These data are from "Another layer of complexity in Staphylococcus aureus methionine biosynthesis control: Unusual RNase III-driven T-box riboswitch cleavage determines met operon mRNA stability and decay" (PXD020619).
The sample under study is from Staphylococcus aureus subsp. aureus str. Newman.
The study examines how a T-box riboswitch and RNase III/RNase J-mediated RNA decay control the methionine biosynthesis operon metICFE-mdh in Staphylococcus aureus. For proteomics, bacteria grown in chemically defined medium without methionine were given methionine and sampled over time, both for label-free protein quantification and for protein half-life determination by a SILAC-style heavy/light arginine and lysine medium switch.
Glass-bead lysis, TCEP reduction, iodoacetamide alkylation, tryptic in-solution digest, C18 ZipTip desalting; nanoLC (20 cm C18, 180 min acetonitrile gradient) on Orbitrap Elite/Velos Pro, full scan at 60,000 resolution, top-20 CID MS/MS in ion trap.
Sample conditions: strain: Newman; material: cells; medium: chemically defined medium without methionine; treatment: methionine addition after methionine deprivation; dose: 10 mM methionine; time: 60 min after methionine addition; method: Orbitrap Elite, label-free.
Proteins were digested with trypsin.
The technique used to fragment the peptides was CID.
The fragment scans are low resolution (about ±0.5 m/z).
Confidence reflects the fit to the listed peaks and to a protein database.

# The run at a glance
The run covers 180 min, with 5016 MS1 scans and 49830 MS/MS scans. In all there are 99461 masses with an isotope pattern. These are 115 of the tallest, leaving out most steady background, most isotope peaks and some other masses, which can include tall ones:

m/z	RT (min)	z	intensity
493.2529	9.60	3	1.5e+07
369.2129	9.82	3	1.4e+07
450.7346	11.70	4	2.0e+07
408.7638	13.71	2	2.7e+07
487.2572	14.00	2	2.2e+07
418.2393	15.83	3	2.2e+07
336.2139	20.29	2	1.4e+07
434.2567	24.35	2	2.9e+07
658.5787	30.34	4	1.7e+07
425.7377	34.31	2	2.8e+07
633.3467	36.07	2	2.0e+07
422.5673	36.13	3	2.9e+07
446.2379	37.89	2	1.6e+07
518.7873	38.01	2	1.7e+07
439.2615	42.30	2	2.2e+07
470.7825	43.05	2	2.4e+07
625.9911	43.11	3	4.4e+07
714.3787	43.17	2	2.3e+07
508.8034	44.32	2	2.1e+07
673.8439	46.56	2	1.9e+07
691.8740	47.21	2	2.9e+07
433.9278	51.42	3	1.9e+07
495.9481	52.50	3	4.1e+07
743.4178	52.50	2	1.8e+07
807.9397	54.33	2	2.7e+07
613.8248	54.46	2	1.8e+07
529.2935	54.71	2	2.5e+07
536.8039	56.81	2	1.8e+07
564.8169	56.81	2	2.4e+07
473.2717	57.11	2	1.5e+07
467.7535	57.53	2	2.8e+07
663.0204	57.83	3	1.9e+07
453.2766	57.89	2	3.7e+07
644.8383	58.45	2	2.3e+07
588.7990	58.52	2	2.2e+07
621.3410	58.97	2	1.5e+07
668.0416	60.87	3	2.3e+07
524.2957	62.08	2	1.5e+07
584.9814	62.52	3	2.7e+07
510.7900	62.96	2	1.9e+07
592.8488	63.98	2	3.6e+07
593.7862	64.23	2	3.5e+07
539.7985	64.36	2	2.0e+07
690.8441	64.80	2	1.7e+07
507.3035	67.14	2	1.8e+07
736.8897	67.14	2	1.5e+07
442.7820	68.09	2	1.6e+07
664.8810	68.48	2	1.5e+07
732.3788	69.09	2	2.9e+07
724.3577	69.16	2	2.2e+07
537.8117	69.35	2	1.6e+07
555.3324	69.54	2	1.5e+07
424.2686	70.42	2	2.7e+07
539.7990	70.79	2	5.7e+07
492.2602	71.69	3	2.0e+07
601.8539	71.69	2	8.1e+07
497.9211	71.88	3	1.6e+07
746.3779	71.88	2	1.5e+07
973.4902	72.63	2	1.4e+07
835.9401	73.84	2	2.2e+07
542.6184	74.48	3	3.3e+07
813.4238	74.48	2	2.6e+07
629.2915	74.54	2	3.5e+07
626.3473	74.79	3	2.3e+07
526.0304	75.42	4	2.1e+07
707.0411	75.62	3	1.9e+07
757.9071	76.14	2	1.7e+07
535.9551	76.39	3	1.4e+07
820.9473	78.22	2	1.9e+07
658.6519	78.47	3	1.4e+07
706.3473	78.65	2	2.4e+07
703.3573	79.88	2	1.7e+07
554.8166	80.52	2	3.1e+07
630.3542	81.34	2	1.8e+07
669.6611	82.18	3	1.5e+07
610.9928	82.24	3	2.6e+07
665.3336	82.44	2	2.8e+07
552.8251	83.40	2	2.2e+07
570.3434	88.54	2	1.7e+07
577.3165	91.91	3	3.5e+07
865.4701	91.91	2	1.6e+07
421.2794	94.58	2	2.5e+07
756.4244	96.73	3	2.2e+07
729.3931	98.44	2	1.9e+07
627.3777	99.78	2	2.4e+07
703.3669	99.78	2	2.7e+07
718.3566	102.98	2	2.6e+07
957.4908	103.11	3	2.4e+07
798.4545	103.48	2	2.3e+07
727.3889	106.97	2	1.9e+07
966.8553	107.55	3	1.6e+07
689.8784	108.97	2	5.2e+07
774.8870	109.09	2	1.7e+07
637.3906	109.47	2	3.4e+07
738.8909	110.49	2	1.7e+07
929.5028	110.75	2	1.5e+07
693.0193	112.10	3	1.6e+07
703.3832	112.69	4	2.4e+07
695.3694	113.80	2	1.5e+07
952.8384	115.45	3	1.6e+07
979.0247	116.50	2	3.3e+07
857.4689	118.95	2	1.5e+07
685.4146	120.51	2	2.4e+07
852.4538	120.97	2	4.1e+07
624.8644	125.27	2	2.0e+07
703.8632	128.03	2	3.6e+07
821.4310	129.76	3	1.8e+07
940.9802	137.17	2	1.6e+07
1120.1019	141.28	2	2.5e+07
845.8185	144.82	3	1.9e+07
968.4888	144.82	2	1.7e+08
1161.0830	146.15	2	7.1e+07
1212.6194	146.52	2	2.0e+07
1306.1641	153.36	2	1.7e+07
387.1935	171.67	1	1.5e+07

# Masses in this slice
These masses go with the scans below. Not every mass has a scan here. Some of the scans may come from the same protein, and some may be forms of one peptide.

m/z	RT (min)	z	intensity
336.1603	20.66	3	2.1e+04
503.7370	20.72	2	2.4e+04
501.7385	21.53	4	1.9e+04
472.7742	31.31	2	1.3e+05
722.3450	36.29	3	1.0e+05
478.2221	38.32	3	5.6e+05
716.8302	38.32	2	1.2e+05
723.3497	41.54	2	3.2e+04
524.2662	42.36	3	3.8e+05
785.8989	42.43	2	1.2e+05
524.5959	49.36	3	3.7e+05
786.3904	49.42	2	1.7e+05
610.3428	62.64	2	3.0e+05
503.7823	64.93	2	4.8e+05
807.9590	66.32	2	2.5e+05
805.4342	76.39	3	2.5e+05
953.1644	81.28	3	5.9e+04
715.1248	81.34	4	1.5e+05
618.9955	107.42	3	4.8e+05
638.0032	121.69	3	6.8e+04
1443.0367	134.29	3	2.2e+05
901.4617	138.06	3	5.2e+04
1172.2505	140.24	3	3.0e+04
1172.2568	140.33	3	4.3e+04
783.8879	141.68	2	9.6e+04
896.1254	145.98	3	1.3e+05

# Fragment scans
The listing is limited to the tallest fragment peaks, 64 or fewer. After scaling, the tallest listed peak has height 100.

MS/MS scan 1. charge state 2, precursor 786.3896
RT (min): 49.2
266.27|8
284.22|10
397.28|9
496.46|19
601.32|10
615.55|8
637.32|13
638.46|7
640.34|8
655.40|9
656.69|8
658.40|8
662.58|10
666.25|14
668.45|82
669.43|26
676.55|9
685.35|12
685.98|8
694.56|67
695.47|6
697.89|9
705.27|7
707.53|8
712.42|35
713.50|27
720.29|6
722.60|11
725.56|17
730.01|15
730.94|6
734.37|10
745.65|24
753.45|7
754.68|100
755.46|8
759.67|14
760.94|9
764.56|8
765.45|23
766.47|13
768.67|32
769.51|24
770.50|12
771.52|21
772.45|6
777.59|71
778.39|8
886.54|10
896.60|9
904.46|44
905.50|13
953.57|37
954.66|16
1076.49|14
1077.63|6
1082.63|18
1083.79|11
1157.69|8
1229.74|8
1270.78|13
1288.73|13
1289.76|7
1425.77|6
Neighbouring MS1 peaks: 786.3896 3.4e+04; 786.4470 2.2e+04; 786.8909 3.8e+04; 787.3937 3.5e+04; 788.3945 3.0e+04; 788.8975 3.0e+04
Putative peptide: LAGTM(ox)EGLN(deam)GDVIHK
Certainty: confident, 99%
From: S-ribosylhomocysteine lyase (luxS, A6QIX8)
Annotation:
284.22 y2
397.28 y3
496.46 y4
668.45 y6
896.60 y8
953.57 y9
1082.63 y10
1229.74 y11
615.55 y11++
694.56 y13++
730.01 y14++
904.46 b9
1076.49 b11
1288.73 b13
1425.77 b14
266.27 y2-H2O
765.45 y7-H2O
601.32 b6-H2O
658.40 b7-H2O
771.52 b8-H2O
886.54 b9-H2O
777.59 parent-H2O++
669.43 y6 13C
905.50 b9 13C
954.66 y9 13C
1077.63 b11 13C
1083.79 y10 13C
1289.76 b13 13C

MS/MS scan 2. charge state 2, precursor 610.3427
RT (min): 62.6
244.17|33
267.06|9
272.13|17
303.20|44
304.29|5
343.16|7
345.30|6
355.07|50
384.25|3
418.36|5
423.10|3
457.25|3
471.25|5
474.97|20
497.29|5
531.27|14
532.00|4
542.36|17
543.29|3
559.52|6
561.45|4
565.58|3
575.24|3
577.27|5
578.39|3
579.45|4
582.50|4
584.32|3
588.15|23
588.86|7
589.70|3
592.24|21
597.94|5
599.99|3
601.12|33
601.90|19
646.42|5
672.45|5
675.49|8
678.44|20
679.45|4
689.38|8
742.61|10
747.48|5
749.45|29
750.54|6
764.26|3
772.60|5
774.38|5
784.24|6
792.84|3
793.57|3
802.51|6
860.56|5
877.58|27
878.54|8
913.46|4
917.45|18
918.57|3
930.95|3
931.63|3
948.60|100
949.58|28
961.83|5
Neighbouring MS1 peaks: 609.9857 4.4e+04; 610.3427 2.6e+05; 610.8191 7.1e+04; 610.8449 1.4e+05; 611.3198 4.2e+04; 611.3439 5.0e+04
Putative peptide: (cam)-TIAQAFLDKR
Certainty: possible, 50%
From: S-ribosylhomocysteine lyase (luxS, A6QIX8), if the peptide is right
Annotation:
303.20 y2
418.36 y3
531.27 y4
678.44 y5
749.45 y6
877.58 y7
948.60 y8
474.97 y8++
272.13 b2
343.16 b3
471.25 b4
542.36 b5
689.38 b6
802.51 b7
917.45 b8
860.56 y7-NH3
244.17 a2
601.12 parent-H2O++
543.29 b5 13C
679.45 y5 13C
750.54 y6 13C
878.54 y7 13C
918.57 b8 13C
949.58 y8 13C

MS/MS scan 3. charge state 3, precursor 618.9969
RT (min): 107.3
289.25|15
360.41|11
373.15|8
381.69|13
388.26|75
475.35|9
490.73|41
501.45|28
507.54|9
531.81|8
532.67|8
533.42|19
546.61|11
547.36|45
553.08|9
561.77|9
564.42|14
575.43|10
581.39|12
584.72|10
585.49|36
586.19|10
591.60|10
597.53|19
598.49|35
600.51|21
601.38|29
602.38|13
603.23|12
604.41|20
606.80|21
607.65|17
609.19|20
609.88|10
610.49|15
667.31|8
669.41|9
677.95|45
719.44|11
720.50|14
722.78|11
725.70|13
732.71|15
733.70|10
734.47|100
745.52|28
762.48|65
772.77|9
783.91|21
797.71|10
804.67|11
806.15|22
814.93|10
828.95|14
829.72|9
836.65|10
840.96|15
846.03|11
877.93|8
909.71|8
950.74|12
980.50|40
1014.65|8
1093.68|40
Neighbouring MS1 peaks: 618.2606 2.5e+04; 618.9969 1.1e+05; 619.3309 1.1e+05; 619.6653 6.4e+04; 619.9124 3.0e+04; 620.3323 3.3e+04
Putative peptide: ILEAHDTEALFNLVNR
Certainty: confident, 99%
From: Uncharacterized protein (NWMN_0335, A0A0H3KEA1)
Annotation:
289.25 y2
388.26 y3
501.45 y4
762.48 y6
814.93 y14++
564.42 b5
980.50 b9
490.73 b9++
1093.68 b10
547.36 b10++
677.95 b12++
734.47 b13++
783.91 b14++
840.96 b15++

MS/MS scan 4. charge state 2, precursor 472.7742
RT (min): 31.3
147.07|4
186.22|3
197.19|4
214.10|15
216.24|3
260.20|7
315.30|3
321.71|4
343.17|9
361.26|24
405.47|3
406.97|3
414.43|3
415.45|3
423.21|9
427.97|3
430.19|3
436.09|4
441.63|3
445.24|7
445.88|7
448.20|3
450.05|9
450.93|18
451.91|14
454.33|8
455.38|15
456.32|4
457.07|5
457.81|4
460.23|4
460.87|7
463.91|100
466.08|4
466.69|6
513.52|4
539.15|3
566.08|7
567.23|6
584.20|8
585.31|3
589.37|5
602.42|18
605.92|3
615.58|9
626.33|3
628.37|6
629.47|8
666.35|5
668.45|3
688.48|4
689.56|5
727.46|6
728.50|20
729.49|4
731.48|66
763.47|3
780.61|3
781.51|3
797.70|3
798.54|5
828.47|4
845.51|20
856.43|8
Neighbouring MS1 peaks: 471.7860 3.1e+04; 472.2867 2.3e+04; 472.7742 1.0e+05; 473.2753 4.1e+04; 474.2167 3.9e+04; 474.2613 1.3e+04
Putative peptide: VNEQITLK
Certainty: confident, 99%
From: Uncharacterized protein (NWMN_0335, A0A0H3KEA1)
Annotation:
147.07 y1
260.20 y2
361.26 y3
602.42 y5
731.48 y6
845.51 y7
423.21 y7++
214.10 b2
343.17 b3
584.20 b5
798.54 b7
828.47 y7-NH3
197.19 b2-NH3
781.51 b7-NH3
186.22 a2
463.91 parent-H2O++

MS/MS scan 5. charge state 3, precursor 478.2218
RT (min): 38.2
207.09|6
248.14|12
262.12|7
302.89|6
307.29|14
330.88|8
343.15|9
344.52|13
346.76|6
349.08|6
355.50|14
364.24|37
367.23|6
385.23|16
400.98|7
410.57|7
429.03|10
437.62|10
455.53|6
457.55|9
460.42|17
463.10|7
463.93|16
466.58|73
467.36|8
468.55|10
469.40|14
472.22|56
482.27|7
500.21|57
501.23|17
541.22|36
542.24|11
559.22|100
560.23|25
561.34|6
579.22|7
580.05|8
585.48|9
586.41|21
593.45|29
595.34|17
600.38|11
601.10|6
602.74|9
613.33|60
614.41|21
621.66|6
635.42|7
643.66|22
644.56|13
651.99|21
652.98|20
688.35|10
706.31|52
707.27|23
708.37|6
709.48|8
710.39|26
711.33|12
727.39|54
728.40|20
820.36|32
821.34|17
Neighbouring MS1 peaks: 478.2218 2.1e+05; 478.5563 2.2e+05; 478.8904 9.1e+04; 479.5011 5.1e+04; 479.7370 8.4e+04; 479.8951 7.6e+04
Putative peptide: M(ox)NVES(-h2o)FNLDHTK
Certainty: possible, 55%
Other possibilities: M(ox)NVE(-h2o)SFNLDHTK (unlikely, 30%)
Same sequence; the site is what is uncertain.
From: S-ribosylhomocysteine lyase (luxS, A6QIX8)
Annotation (first sequence):
248.14 y2
385.23 y3
500.21 y4
613.33 y5
307.29 y5++
727.39 y6
364.24 y6++
586.41 y10++
262.12 b2
559.22 b5
706.31 b6
820.36 b7
593.45 b10++
367.23 y3-H2O
482.27 y4-H2O
595.34 y5-H2O
710.39 y6-NH3
343.15 b3-H2O
541.22 b5-H2O
643.66 y11++ or b11++
501.23 y4 13C
560.23 b5 13C
614.41 y5 13C
707.27 b6 13C
711.33 y6-NH3 13C
728.40 y6 13C
821.34 b7 13C

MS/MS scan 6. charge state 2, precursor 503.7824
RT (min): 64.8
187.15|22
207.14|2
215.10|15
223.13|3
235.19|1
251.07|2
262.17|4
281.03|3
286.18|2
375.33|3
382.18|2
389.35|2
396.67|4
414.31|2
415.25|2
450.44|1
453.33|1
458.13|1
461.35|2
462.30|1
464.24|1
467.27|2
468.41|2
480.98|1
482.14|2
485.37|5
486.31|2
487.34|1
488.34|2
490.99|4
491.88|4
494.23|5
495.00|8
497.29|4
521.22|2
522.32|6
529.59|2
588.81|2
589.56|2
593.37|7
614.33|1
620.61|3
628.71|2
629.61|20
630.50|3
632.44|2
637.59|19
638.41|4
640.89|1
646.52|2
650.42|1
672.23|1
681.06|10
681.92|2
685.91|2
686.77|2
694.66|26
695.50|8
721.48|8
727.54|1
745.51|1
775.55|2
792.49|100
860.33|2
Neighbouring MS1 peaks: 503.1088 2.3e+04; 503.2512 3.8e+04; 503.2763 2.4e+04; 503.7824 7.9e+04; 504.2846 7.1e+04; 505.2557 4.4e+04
Putative peptide: TIAQAFLDK
Certainty: confident, 99%
From: S-ribosylhomocysteine lyase (luxS, A6QIX8)
Annotation:
262.17 y2
375.33 y3
522.32 y4
593.37 y5
721.48 y6
792.49 y7
215.10 b2
286.18 b3
414.31 b4
485.37 b5
632.44 b6
467.27 b5-H2O
187.15 a2
486.31 b5 13C

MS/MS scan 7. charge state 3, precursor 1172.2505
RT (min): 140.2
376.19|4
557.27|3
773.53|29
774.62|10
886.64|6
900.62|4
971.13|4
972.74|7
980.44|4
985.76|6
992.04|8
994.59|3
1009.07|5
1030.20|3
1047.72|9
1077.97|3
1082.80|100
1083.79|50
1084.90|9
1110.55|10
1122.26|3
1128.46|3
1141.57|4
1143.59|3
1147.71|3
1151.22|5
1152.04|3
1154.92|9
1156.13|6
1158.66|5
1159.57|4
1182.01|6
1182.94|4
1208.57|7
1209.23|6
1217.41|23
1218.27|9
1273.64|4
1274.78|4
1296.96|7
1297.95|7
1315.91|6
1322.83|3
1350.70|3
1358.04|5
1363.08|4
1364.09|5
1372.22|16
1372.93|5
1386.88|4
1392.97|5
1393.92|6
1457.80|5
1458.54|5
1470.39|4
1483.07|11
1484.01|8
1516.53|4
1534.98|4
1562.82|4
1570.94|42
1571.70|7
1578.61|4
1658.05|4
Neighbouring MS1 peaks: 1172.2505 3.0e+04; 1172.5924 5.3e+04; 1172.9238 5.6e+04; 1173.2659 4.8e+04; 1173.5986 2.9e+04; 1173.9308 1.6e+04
Putative peptide: M(ox)DLPESQDNLNLFKEEIGEDVPVIPVSTITR
Certainty: probable, 90%
From: GTPase Obg (obg, A6QHI6)
Annotation:
773.53 y7
886.64 y8
985.76 y9
1082.80 y10
1296.96 y12
1483.07 y14
992.04 y18++
376.19 b3
1273.64 b11
1386.88 b12
1217.41 b21++
1141.57 b10-H2O
1158.66 b20-H2O++
774.62 y7 13C
1083.79 y10 13C
1297.95 y12 13C
1484.01 y14 13C

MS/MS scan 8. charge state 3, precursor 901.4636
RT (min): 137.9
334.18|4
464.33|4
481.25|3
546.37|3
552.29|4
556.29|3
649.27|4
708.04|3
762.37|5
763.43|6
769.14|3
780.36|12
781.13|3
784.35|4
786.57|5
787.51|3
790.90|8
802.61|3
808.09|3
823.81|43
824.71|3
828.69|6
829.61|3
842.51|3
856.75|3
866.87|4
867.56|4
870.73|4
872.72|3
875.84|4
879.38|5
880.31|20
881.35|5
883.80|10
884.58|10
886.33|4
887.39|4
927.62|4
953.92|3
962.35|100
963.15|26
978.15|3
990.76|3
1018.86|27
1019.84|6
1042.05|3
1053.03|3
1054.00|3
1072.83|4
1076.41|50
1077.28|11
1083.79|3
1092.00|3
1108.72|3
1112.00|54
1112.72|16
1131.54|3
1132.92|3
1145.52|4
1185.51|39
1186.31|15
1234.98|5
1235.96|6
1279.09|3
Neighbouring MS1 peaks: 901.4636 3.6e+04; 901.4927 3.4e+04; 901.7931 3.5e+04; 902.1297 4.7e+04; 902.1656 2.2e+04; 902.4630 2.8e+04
Putative peptide: SFVM(ox)ADLPGLIEGASDGVGLGHQFLR
Certainty: probable, 90%
From: GTPase Obg (obg, A6QHI6)
Annotation:
927.62 y8
962.35 y19++
1018.86 y20++
1076.41 y21++
1112.00 y22++
1185.51 y23++
823.81 y24+++
334.18 b3
481.25 b4
552.29 b5
780.36 b7
649.27 b6-H2O
762.37 b7-H2O

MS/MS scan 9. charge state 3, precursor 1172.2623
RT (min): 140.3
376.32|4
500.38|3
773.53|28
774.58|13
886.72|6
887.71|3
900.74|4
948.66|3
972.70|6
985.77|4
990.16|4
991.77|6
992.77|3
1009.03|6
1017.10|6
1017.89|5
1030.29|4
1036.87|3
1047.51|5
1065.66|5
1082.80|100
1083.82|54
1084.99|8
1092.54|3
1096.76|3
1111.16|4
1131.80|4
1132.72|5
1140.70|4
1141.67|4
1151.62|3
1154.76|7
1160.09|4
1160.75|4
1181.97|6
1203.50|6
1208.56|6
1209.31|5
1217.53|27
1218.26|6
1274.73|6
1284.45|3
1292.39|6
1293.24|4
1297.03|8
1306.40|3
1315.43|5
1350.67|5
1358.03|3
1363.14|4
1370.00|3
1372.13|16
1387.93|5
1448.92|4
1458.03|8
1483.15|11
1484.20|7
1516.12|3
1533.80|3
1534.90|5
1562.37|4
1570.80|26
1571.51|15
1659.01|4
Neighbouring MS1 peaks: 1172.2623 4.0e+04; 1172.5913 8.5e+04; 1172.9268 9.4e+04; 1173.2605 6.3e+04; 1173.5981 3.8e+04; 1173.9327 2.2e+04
Same precursor as scan 7 and at about the same time. Shared peaks include scan 7's b21++, y7, y8, y9, y10, y12, y14 and y18++.
Putative peptide: M(ox)DLPESQDNLNLFKEEIGEDVPVIPVSTITR
Certainty: probable, 90%
From: GTPase Obg (obg, A6QHI6)
Annotation:
773.53 y7
886.72 y8
985.77 y9
1082.80 y10
1181.97 y11
1297.03 y12
1483.15 y14
991.77 y18++
1292.39 y23++
1570.80 y28++
376.32 b3
1533.80 b13
1017.10 b17++
1217.53 b21++
1315.43 b23++
1372.13 b24++
1141.67 b10-H2O
774.58 y7 13C
887.71 y8 13C
1083.82 y10 13C
1484.20 y14 13C

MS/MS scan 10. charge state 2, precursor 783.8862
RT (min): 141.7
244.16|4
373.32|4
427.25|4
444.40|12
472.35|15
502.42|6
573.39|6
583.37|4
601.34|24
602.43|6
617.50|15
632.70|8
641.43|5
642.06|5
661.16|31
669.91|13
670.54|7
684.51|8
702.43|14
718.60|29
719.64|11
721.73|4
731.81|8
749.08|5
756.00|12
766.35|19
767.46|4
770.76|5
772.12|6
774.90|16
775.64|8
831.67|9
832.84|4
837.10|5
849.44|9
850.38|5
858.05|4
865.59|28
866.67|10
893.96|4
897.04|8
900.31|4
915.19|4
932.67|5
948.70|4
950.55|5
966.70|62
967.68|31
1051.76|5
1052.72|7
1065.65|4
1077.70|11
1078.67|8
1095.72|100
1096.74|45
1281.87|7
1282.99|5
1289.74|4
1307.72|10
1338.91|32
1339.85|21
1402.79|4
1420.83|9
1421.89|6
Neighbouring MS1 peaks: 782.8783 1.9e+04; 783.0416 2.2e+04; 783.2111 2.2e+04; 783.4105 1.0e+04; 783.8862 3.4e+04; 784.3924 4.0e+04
Putative peptide: DIGWETFTDEIIK
Certainty: confident, 99%
From: Uracil-DNA glycosylase (ung, A6QEN4)
Annotation:
373.32 y3
502.42 y4
617.50 y5
718.60 y6
865.59 y7
966.70 y8
1095.72 y9
1281.87 y10
641.43 y10++
1338.91 y11
669.91 y11++
472.35 b4
601.34 b5
702.43 b6
849.44 b7
950.55 b8
1065.65 b9
1307.72 b11
1420.83 b12
948.70 y8-H2O
1077.70 y9-H2O
661.16 y11-H2O++
583.37 b5-H2O
684.51 b6-H2O
932.67 b8-H2O
1289.74 b11-H2O
1402.79 b12-H2O
444.40 a4
573.39 a5
774.90 parent-H2O++
602.43 b5 13C
719.64 y6 13C
850.38 b7 13C
866.67 y7 13C
967.68 y8 13C
1096.74 y9 13C
1282.99 y10 13C
1339.85 y11 13C
1421.89 b12 13C

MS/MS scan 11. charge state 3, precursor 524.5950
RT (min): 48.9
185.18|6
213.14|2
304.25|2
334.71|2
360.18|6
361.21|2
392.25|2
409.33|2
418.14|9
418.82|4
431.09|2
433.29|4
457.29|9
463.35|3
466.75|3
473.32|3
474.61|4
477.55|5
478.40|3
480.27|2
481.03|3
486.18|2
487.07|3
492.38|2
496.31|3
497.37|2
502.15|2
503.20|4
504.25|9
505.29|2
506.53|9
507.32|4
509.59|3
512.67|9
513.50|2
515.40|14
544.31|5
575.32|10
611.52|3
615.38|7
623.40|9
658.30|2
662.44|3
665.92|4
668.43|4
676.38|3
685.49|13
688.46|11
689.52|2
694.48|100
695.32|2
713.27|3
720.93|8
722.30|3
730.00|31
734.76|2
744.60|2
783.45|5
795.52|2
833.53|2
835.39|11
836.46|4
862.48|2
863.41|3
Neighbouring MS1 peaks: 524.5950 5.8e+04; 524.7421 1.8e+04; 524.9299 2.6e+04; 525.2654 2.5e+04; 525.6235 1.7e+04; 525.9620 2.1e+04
Same neutral mass as scan 1, at another charge and at about the same time. Shared peaks include that scan's y4, y6, y11++, y13++ and y14++.
Putative peptide: LAGTM(ox)EGLN(deam)GDVIHK
Certainty: confident, 99%
From: S-ribosylhomocysteine lyase (luxS, A6QIX8)
Annotation:
496.31 y4
611.52 y5
668.43 y6
783.45 y7
392.25 y7++
615.38 y11++
665.92 y12++
694.48 y13++
730.00 y14++
185.18 b2
676.38 b7
685.49 y13-H2O++

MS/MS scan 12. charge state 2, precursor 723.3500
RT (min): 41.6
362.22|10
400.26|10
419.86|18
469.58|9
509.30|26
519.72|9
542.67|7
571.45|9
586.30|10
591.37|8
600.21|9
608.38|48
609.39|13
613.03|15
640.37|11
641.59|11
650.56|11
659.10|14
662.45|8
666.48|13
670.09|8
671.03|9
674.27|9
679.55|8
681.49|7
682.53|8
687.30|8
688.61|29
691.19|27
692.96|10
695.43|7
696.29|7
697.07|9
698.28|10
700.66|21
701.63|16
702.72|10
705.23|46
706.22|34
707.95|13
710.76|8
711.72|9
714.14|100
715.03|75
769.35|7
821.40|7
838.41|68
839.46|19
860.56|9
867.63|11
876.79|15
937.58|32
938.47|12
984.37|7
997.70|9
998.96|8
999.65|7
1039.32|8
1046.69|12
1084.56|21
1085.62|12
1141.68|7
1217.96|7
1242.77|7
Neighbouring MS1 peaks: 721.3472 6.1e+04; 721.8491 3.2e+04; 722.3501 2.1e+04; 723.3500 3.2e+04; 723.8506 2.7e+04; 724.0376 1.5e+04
Putative peptide: RNEWHDVFGTGK
Certainty: confident, 99%
From: S-ribosylhomocysteine lyase (luxS, A6QIX8)
Annotation:
362.22 y4
509.30 y5
608.38 y6
860.56 y8
1046.69 y9
400.26 b3
586.30 b4
838.41 b6
419.86 b6++
937.58 b7
1084.56 b8
1141.68 b9
571.45 b9++
1242.77 b10
591.37 y6-NH3
705.23 b5-H2O
821.40 b6-NH3
695.43 a5
714.14 parent-H2O++
609.39 y6 13C
839.46 b6 13C
938.47 b7 13C
1085.62 b8 13C

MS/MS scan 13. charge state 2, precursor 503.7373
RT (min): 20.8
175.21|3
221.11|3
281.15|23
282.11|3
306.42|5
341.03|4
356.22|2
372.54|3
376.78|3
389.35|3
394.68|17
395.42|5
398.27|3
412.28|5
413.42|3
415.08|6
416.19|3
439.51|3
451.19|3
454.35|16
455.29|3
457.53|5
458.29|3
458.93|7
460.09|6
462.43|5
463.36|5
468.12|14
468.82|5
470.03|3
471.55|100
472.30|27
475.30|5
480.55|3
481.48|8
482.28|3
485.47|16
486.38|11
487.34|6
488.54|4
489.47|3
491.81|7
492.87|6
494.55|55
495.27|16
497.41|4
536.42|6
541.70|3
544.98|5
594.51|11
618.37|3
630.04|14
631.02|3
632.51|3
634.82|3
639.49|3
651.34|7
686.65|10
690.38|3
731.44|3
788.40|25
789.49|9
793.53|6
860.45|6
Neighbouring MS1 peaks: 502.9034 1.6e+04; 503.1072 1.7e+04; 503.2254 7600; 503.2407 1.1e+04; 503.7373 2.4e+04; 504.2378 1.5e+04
Putative peptide: AM(ox)HDFLEK
Certainty: confident, 99%
From: Uracil-DNA glycosylase (ung, A6QEN4)
Annotation:
389.35 y3
536.42 y4
651.34 y5
788.40 y6
394.68 y6++
468.12 y7++
356.22 b3
471.55 b4
618.37 b5
731.44 b6
860.45 b7
494.55 parent-H2O++
789.49 y6 13C

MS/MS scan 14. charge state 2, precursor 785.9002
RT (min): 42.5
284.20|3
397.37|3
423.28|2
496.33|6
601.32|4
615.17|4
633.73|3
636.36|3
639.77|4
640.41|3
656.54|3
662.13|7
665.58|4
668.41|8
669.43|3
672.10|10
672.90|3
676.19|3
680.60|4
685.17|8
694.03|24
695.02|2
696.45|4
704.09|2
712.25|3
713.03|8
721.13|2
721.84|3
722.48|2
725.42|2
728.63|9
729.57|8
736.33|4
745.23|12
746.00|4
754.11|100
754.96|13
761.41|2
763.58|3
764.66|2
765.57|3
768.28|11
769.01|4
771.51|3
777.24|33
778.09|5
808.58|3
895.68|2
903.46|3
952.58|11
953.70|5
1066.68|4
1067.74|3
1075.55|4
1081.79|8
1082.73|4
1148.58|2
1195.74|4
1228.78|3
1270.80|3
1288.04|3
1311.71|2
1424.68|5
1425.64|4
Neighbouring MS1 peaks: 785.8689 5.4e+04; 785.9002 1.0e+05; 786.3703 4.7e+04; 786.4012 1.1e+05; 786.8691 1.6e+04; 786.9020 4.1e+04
Relative to scan 11, this peptide measures about 0.98 Da lighter. The peaks in common include that scan's b7, y4, y6 and y13++.
Putative peptide: LAGTM(ox)EGLNGDVIHK
Certainty: confident, 99%
From: S-ribosylhomocysteine lyase (luxS, A6QIX8)
Annotation:
284.20 y2
397.37 y3
496.33 y4
668.41 y6
895.68 y8
952.58 y9
1228.78 y11
694.03 y13++
676.19 b7
903.46 b9
1075.55 b11
1424.68 b14
1311.71 y12-H2O
685.17 y13-H2O++
601.32 b6-H2O
771.51 b8-H2O
761.41 a8
777.24 parent-H2O++
669.43 y6 13C
953.70 y9 13C
1425.64 b14 13C

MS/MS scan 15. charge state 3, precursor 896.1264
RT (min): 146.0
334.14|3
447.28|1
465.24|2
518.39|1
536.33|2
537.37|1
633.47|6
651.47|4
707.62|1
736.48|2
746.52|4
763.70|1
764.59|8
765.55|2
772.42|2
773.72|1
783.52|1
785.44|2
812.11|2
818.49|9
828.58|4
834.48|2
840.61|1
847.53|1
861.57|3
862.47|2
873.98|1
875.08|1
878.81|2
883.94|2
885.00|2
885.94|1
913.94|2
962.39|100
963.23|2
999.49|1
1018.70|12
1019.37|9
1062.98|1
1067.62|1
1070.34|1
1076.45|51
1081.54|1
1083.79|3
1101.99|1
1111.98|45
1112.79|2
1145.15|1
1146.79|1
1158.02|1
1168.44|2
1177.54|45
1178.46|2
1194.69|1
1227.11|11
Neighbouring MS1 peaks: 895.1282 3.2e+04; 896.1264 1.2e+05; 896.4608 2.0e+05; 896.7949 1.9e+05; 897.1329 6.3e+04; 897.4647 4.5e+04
Against scan 8, this peptide measures about 16.01 Da lighter. Recurring here: scan 8's b3, y19++, y20++, y21++ and y22++. Shifted by that mass, divided by the ion's charge: that scan's b7 to 764.59, y23++ to 1177.54, y24+++ to 818.49.
Putative peptide: SFVMADLPGLIEGASDGVGLGHQFLR
Certainty: probable, 90%
From: GTPase Obg (obg, A6QHI6)
Annotation:
1083.79 y10
828.58 y16++
885.00 y17++
913.94 y18++
962.39 y19++
1018.70 y20++
1076.45 y21++
1111.98 y22++
1177.54 y23++
1227.11 y24++
818.49 y24+++
334.14 b3
651.47 b6
764.59 b7
861.57 b8
633.47 b6-H2O
746.52 b7-H2O
765.55 b7 13C
862.47 b8 13C

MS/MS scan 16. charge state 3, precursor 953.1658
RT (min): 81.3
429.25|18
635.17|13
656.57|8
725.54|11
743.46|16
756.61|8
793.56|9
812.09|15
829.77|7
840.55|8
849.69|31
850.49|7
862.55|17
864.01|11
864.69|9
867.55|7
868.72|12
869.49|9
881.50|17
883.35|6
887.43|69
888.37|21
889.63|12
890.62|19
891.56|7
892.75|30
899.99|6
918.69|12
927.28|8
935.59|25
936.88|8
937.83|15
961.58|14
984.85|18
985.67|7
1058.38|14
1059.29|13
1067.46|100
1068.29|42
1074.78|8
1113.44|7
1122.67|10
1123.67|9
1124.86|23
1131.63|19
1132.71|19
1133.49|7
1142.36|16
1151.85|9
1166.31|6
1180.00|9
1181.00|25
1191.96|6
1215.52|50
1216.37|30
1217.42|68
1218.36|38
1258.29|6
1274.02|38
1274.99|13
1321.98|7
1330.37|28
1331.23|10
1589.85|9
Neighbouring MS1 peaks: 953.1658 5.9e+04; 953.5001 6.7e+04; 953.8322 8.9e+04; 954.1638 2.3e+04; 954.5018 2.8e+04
Putative peptide: VVILGQDPYHGPNQAHGLAFSVQPNAK
Certainty: confident, 99%
From: Uracil-DNA glycosylase (ung, A6QEN4)
Annotation:
429.25 y4
656.57 y6
743.46 y7
890.62 y8
961.58 y9
1074.78 y10
1131.63 y11
635.17 y12++
868.72 y17++
936.88 y18++
1067.46 y20++
1124.86 y21++
1217.42 y23++
812.09 y23+++
1274.02 y24++
849.69 y24+++
1330.37 y25++
887.43 y25+++
1122.67 b10
1589.85 b15
864.01 b16++
892.75 b17++
984.85 b19++
1215.52 b23++
883.35 b17-H2O++
1142.36 b22-H2O++
1058.38 b20++ or y20-H2O++
891.56 y8 13C

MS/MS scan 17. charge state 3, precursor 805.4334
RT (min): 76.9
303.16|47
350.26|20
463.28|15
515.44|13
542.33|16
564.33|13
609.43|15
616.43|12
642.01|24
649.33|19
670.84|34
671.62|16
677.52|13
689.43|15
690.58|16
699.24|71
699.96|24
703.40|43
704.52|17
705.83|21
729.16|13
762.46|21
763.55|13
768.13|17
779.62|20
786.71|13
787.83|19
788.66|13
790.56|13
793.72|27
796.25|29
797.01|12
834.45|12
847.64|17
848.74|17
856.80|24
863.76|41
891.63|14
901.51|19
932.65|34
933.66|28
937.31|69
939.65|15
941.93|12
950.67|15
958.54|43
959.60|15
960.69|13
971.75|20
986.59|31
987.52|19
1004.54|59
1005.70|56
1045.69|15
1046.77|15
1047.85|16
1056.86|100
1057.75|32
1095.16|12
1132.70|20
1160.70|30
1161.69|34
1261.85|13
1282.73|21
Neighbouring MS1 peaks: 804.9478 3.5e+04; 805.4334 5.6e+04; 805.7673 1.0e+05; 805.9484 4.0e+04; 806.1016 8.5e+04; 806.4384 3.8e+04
Putative peptide: IGAYHFTTIKPNLGVVSTPDQR
Certainty: confident, 99%
From: GTPase Obg (obg, A6QHI6)
Annotation:
303.16 y2
515.44 y4
616.43 y5
703.40 y6
901.51 y8
958.54 y9
1282.73 y12
642.01 y12++
705.83 y13++
863.76 y16++
937.31 y17++
670.84 y18+++
768.13 y21+++
542.33 b5
689.43 b6
790.56 b7
1004.54 b9
1132.70 b10
729.16 b13++
856.80 b16++
950.67 b18++
1056.86 b20++
986.59 b9-H2O
847.64 b16-H2O++
762.46 y14++ or a7
704.52 y6 13C
959.60 y9 13C
987.52 b9-H2O 13C

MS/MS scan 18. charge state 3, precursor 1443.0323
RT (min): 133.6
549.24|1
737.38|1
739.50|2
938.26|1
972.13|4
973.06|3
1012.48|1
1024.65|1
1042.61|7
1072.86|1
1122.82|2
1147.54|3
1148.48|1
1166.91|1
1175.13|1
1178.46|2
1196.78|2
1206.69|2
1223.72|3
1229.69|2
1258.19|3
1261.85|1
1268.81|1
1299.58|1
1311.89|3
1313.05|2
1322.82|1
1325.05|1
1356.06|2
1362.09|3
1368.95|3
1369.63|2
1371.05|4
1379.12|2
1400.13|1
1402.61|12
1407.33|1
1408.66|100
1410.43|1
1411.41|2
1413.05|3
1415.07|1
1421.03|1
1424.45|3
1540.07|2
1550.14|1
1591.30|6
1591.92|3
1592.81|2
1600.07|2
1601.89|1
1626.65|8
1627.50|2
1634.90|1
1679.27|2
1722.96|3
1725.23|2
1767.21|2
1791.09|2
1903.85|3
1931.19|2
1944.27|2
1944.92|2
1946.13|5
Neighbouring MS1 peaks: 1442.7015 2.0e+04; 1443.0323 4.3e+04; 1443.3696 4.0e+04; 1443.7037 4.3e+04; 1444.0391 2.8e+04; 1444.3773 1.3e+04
Putative peptide: none found

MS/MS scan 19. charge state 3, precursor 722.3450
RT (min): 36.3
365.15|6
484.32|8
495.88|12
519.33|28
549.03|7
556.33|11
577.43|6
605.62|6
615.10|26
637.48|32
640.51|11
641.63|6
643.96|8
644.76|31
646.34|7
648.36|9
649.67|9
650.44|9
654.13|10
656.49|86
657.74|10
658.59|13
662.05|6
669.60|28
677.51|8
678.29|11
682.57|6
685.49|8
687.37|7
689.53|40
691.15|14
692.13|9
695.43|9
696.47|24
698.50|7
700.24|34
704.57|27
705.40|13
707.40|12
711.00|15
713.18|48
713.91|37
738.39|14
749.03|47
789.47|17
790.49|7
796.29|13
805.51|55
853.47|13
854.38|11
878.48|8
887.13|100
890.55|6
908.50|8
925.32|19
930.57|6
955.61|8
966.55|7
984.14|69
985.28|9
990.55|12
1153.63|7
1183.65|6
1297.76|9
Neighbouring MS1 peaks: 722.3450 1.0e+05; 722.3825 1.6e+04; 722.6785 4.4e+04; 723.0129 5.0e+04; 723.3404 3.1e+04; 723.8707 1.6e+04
Putative peptide: VVGHYISQQYHDQFNSSR
Certainty: confident, 99%
From: Uncharacterized protein (NWMN_1237, A0A0H3K7W8)
Annotation:
738.39 y6
853.47 y7
990.55 y8
495.88 y8++
1153.63 y9
577.43 y9++
749.03 y12++
805.51 y13++
887.13 y14++
955.61 y15++
637.48 y15+++
984.14 y16++
656.49 y16+++
689.53 y17+++
556.33 b5
669.60 b6
696.47 y11-H2O++

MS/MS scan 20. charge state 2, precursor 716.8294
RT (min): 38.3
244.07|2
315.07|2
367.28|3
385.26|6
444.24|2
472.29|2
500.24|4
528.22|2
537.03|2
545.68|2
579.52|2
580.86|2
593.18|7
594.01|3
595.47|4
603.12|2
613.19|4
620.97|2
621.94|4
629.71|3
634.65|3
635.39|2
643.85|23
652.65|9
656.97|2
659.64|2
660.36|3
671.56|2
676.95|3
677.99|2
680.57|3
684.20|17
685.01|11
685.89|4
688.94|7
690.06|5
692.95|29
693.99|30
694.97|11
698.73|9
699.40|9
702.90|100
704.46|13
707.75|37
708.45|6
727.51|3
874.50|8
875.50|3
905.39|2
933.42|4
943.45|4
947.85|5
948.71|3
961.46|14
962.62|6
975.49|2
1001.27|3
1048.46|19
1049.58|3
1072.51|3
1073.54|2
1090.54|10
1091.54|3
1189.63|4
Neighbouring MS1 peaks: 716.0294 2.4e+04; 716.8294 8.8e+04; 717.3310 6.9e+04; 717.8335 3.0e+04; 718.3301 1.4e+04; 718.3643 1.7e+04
Putative peptide: none found

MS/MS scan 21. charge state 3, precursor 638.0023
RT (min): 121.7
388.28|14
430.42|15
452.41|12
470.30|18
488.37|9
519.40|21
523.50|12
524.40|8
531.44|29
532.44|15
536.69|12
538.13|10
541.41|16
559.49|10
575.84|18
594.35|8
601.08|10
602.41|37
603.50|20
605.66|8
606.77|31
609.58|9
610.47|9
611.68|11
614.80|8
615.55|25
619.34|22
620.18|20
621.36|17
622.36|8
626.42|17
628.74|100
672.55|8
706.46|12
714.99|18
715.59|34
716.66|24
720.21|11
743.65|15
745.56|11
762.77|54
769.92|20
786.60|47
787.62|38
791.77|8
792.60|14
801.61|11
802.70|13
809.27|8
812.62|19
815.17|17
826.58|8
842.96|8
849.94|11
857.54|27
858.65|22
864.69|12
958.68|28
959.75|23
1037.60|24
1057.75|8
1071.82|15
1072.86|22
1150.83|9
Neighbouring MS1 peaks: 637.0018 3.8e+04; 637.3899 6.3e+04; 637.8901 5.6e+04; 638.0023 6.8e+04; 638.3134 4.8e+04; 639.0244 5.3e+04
Relative to scan 3, the neutral mass is about 57.02 Da heavier. The peaks in common include that scan's y3, y6 and y14++. Moved by the same mass, divided by the ion's charge: scan 3's b9 to 1037.60, b9++ to 519.40, b10 to 1150.83, b14++ to 812.62.
Putative peptide: (cam)-ILEAHDTEALFNLVNR
Certainty: likely, 65%
Other possibilities: ILEAH(cam)DTEALFNLVNR (unlikely, 5%)
Same sequence; the site is what is uncertain.
From: Uncharacterized protein (NWMN_0335, A0A0H3KEA1), if the peptide is right
Annotation (first sequence):
388.28 y3
615.55 y5
762.77 y6
714.99 y12++
815.17 y14++
1037.60 b9
519.40 b9++
1150.83 b10
812.62 b14++
745.56 y6-NH3
1057.75 y9-H2O

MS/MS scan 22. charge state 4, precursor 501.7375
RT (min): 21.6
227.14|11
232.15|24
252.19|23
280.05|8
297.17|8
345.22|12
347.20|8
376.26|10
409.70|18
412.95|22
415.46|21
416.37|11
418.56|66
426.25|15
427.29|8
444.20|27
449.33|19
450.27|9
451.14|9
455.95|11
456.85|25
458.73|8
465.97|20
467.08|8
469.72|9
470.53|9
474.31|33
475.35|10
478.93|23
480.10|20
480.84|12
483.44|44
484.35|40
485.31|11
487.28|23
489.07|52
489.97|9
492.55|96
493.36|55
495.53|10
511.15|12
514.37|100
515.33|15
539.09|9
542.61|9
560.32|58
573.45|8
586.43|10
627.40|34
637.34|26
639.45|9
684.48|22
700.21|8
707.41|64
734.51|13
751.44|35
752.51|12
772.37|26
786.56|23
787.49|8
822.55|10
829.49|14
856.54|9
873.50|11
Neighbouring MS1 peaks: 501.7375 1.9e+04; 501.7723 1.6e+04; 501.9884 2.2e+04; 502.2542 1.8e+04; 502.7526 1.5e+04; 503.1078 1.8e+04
Putative peptide: unidentified

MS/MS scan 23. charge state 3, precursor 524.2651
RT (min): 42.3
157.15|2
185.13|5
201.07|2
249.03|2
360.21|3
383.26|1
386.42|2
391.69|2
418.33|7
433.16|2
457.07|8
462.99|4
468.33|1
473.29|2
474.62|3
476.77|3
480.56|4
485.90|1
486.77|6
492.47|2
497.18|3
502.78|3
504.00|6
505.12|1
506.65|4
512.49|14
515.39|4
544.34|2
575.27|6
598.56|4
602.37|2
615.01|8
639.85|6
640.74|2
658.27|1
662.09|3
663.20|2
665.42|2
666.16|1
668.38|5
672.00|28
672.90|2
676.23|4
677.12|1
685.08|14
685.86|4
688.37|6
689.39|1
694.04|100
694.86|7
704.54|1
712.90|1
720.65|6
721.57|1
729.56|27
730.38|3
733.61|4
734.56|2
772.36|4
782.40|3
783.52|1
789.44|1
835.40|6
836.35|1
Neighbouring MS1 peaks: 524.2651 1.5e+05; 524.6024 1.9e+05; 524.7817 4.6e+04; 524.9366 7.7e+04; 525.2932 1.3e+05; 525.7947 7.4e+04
The same neutral mass as scan 14, in a different charge state and at about the same time. Shared peaks include that scan's b7, y6 and y13++.
Putative peptide: LAGTM(ox)EGLNGDVIHK
Certainty: probable, 90%
From: S-ribosylhomocysteine lyase (luxS, A6QIX8)
Annotation:
668.38 y6
782.40 y7
391.69 y7++
476.77 y9++
615.01 y11++
665.42 y12++
694.04 y13++
729.56 y14++
185.13 b2
676.23 b7
685.08 y13-H2O++
457.07 y13-H2O+++
677.12 b7 13C
783.52 y7 13C

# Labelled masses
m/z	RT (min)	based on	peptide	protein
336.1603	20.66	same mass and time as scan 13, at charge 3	AM(ox)HDFLEK	ung
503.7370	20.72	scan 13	AM(ox)HDFLEK	ung
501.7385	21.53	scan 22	unassigned	-
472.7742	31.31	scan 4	VNEQITLK	Uncharacterized protein (A0A0H3KEA1)
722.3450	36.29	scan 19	VVGHYISQQYHDQFNSSR	Uncharacterized protein (A0A0H3K7W8)
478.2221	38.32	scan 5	M(ox)NVES(-h2o)FNLDHTK (site uncertain)	luxS
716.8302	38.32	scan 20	unassigned	-
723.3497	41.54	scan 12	RNEWHDVFGTGK	luxS
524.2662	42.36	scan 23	LAGTM(ox)EGLNGDVIHK	luxS
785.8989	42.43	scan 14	LAGTM(ox)EGLNGDVIHK	luxS
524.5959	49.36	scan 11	LAGTM(ox)EGLN(deam)GDVIHK	luxS
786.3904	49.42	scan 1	LAGTM(ox)EGLN(deam)GDVIHK	luxS
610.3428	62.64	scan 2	(cam)-TIAQAFLDKR (uncertain)	luxS, if the peptide is right
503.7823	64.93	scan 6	TIAQAFLDK	luxS
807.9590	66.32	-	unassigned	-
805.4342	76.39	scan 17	IGAYHFTTIKPNLGVVSTPDQR	obg
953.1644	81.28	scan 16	VVILGQDPYHGPNQAHGLAFSVQPNAK	ung
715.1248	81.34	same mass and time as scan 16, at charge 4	VVILGQDPYHGPNQAHGLAFSVQPNAK	ung
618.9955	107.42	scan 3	ILEAHDTEALFNLVNR	Uncharacterized protein (A0A0H3KEA1)
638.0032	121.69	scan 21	(cam)-ILEAHDTEALFNLVNR (uncertain)	Uncharacterized protein (A0A0H3KEA1), if the peptide is right
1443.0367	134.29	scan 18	unassigned	-
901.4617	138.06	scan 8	SFVM(ox)ADLPGLIEGASDGVGLGHQFLR	obg
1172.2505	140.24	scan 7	M(ox)DLPESQDNLNLFKEEIGEDVPVIPVSTITR	obg
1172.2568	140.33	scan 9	M(ox)DLPESQDNLNLFKEEIGEDVPVIPVSTITR	obg
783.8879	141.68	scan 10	DIGWETFTDEIIK	ung
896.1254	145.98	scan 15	SFVMADLPGLIEGASDGVGLGHQFLR	obg

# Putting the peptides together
- Scans 1, 5, 6, 11, 12, 14 and 23: 4 peptides of S-ribosylhomocysteine lyase (luxS, A6QIX8). These scans cover residues 4-15, 23-37 and 136-156 of its 156 residues. Scan 2 may belong here too.
- Scans 3 and 4: 2 peptides of Uncharacterized protein (NWMN_0335, A0A0H3KEA1). These scans cover residues 6-29 of its 181 residues. Scan 21 may belong here too.
- Scans 7, 8, 9, 15 and 17: 3 peptides of GTPase Obg (obg, A6QHI6). These scans cover residues 185-232 and 284-314 of its 430 residues.
- Scans 10, 13 and 16: 3 peptides of Uracil-DNA glycosylase (ung, A6QEN4). These scans cover residues 18-25, 53-79 and 131-143 of its 218 residues.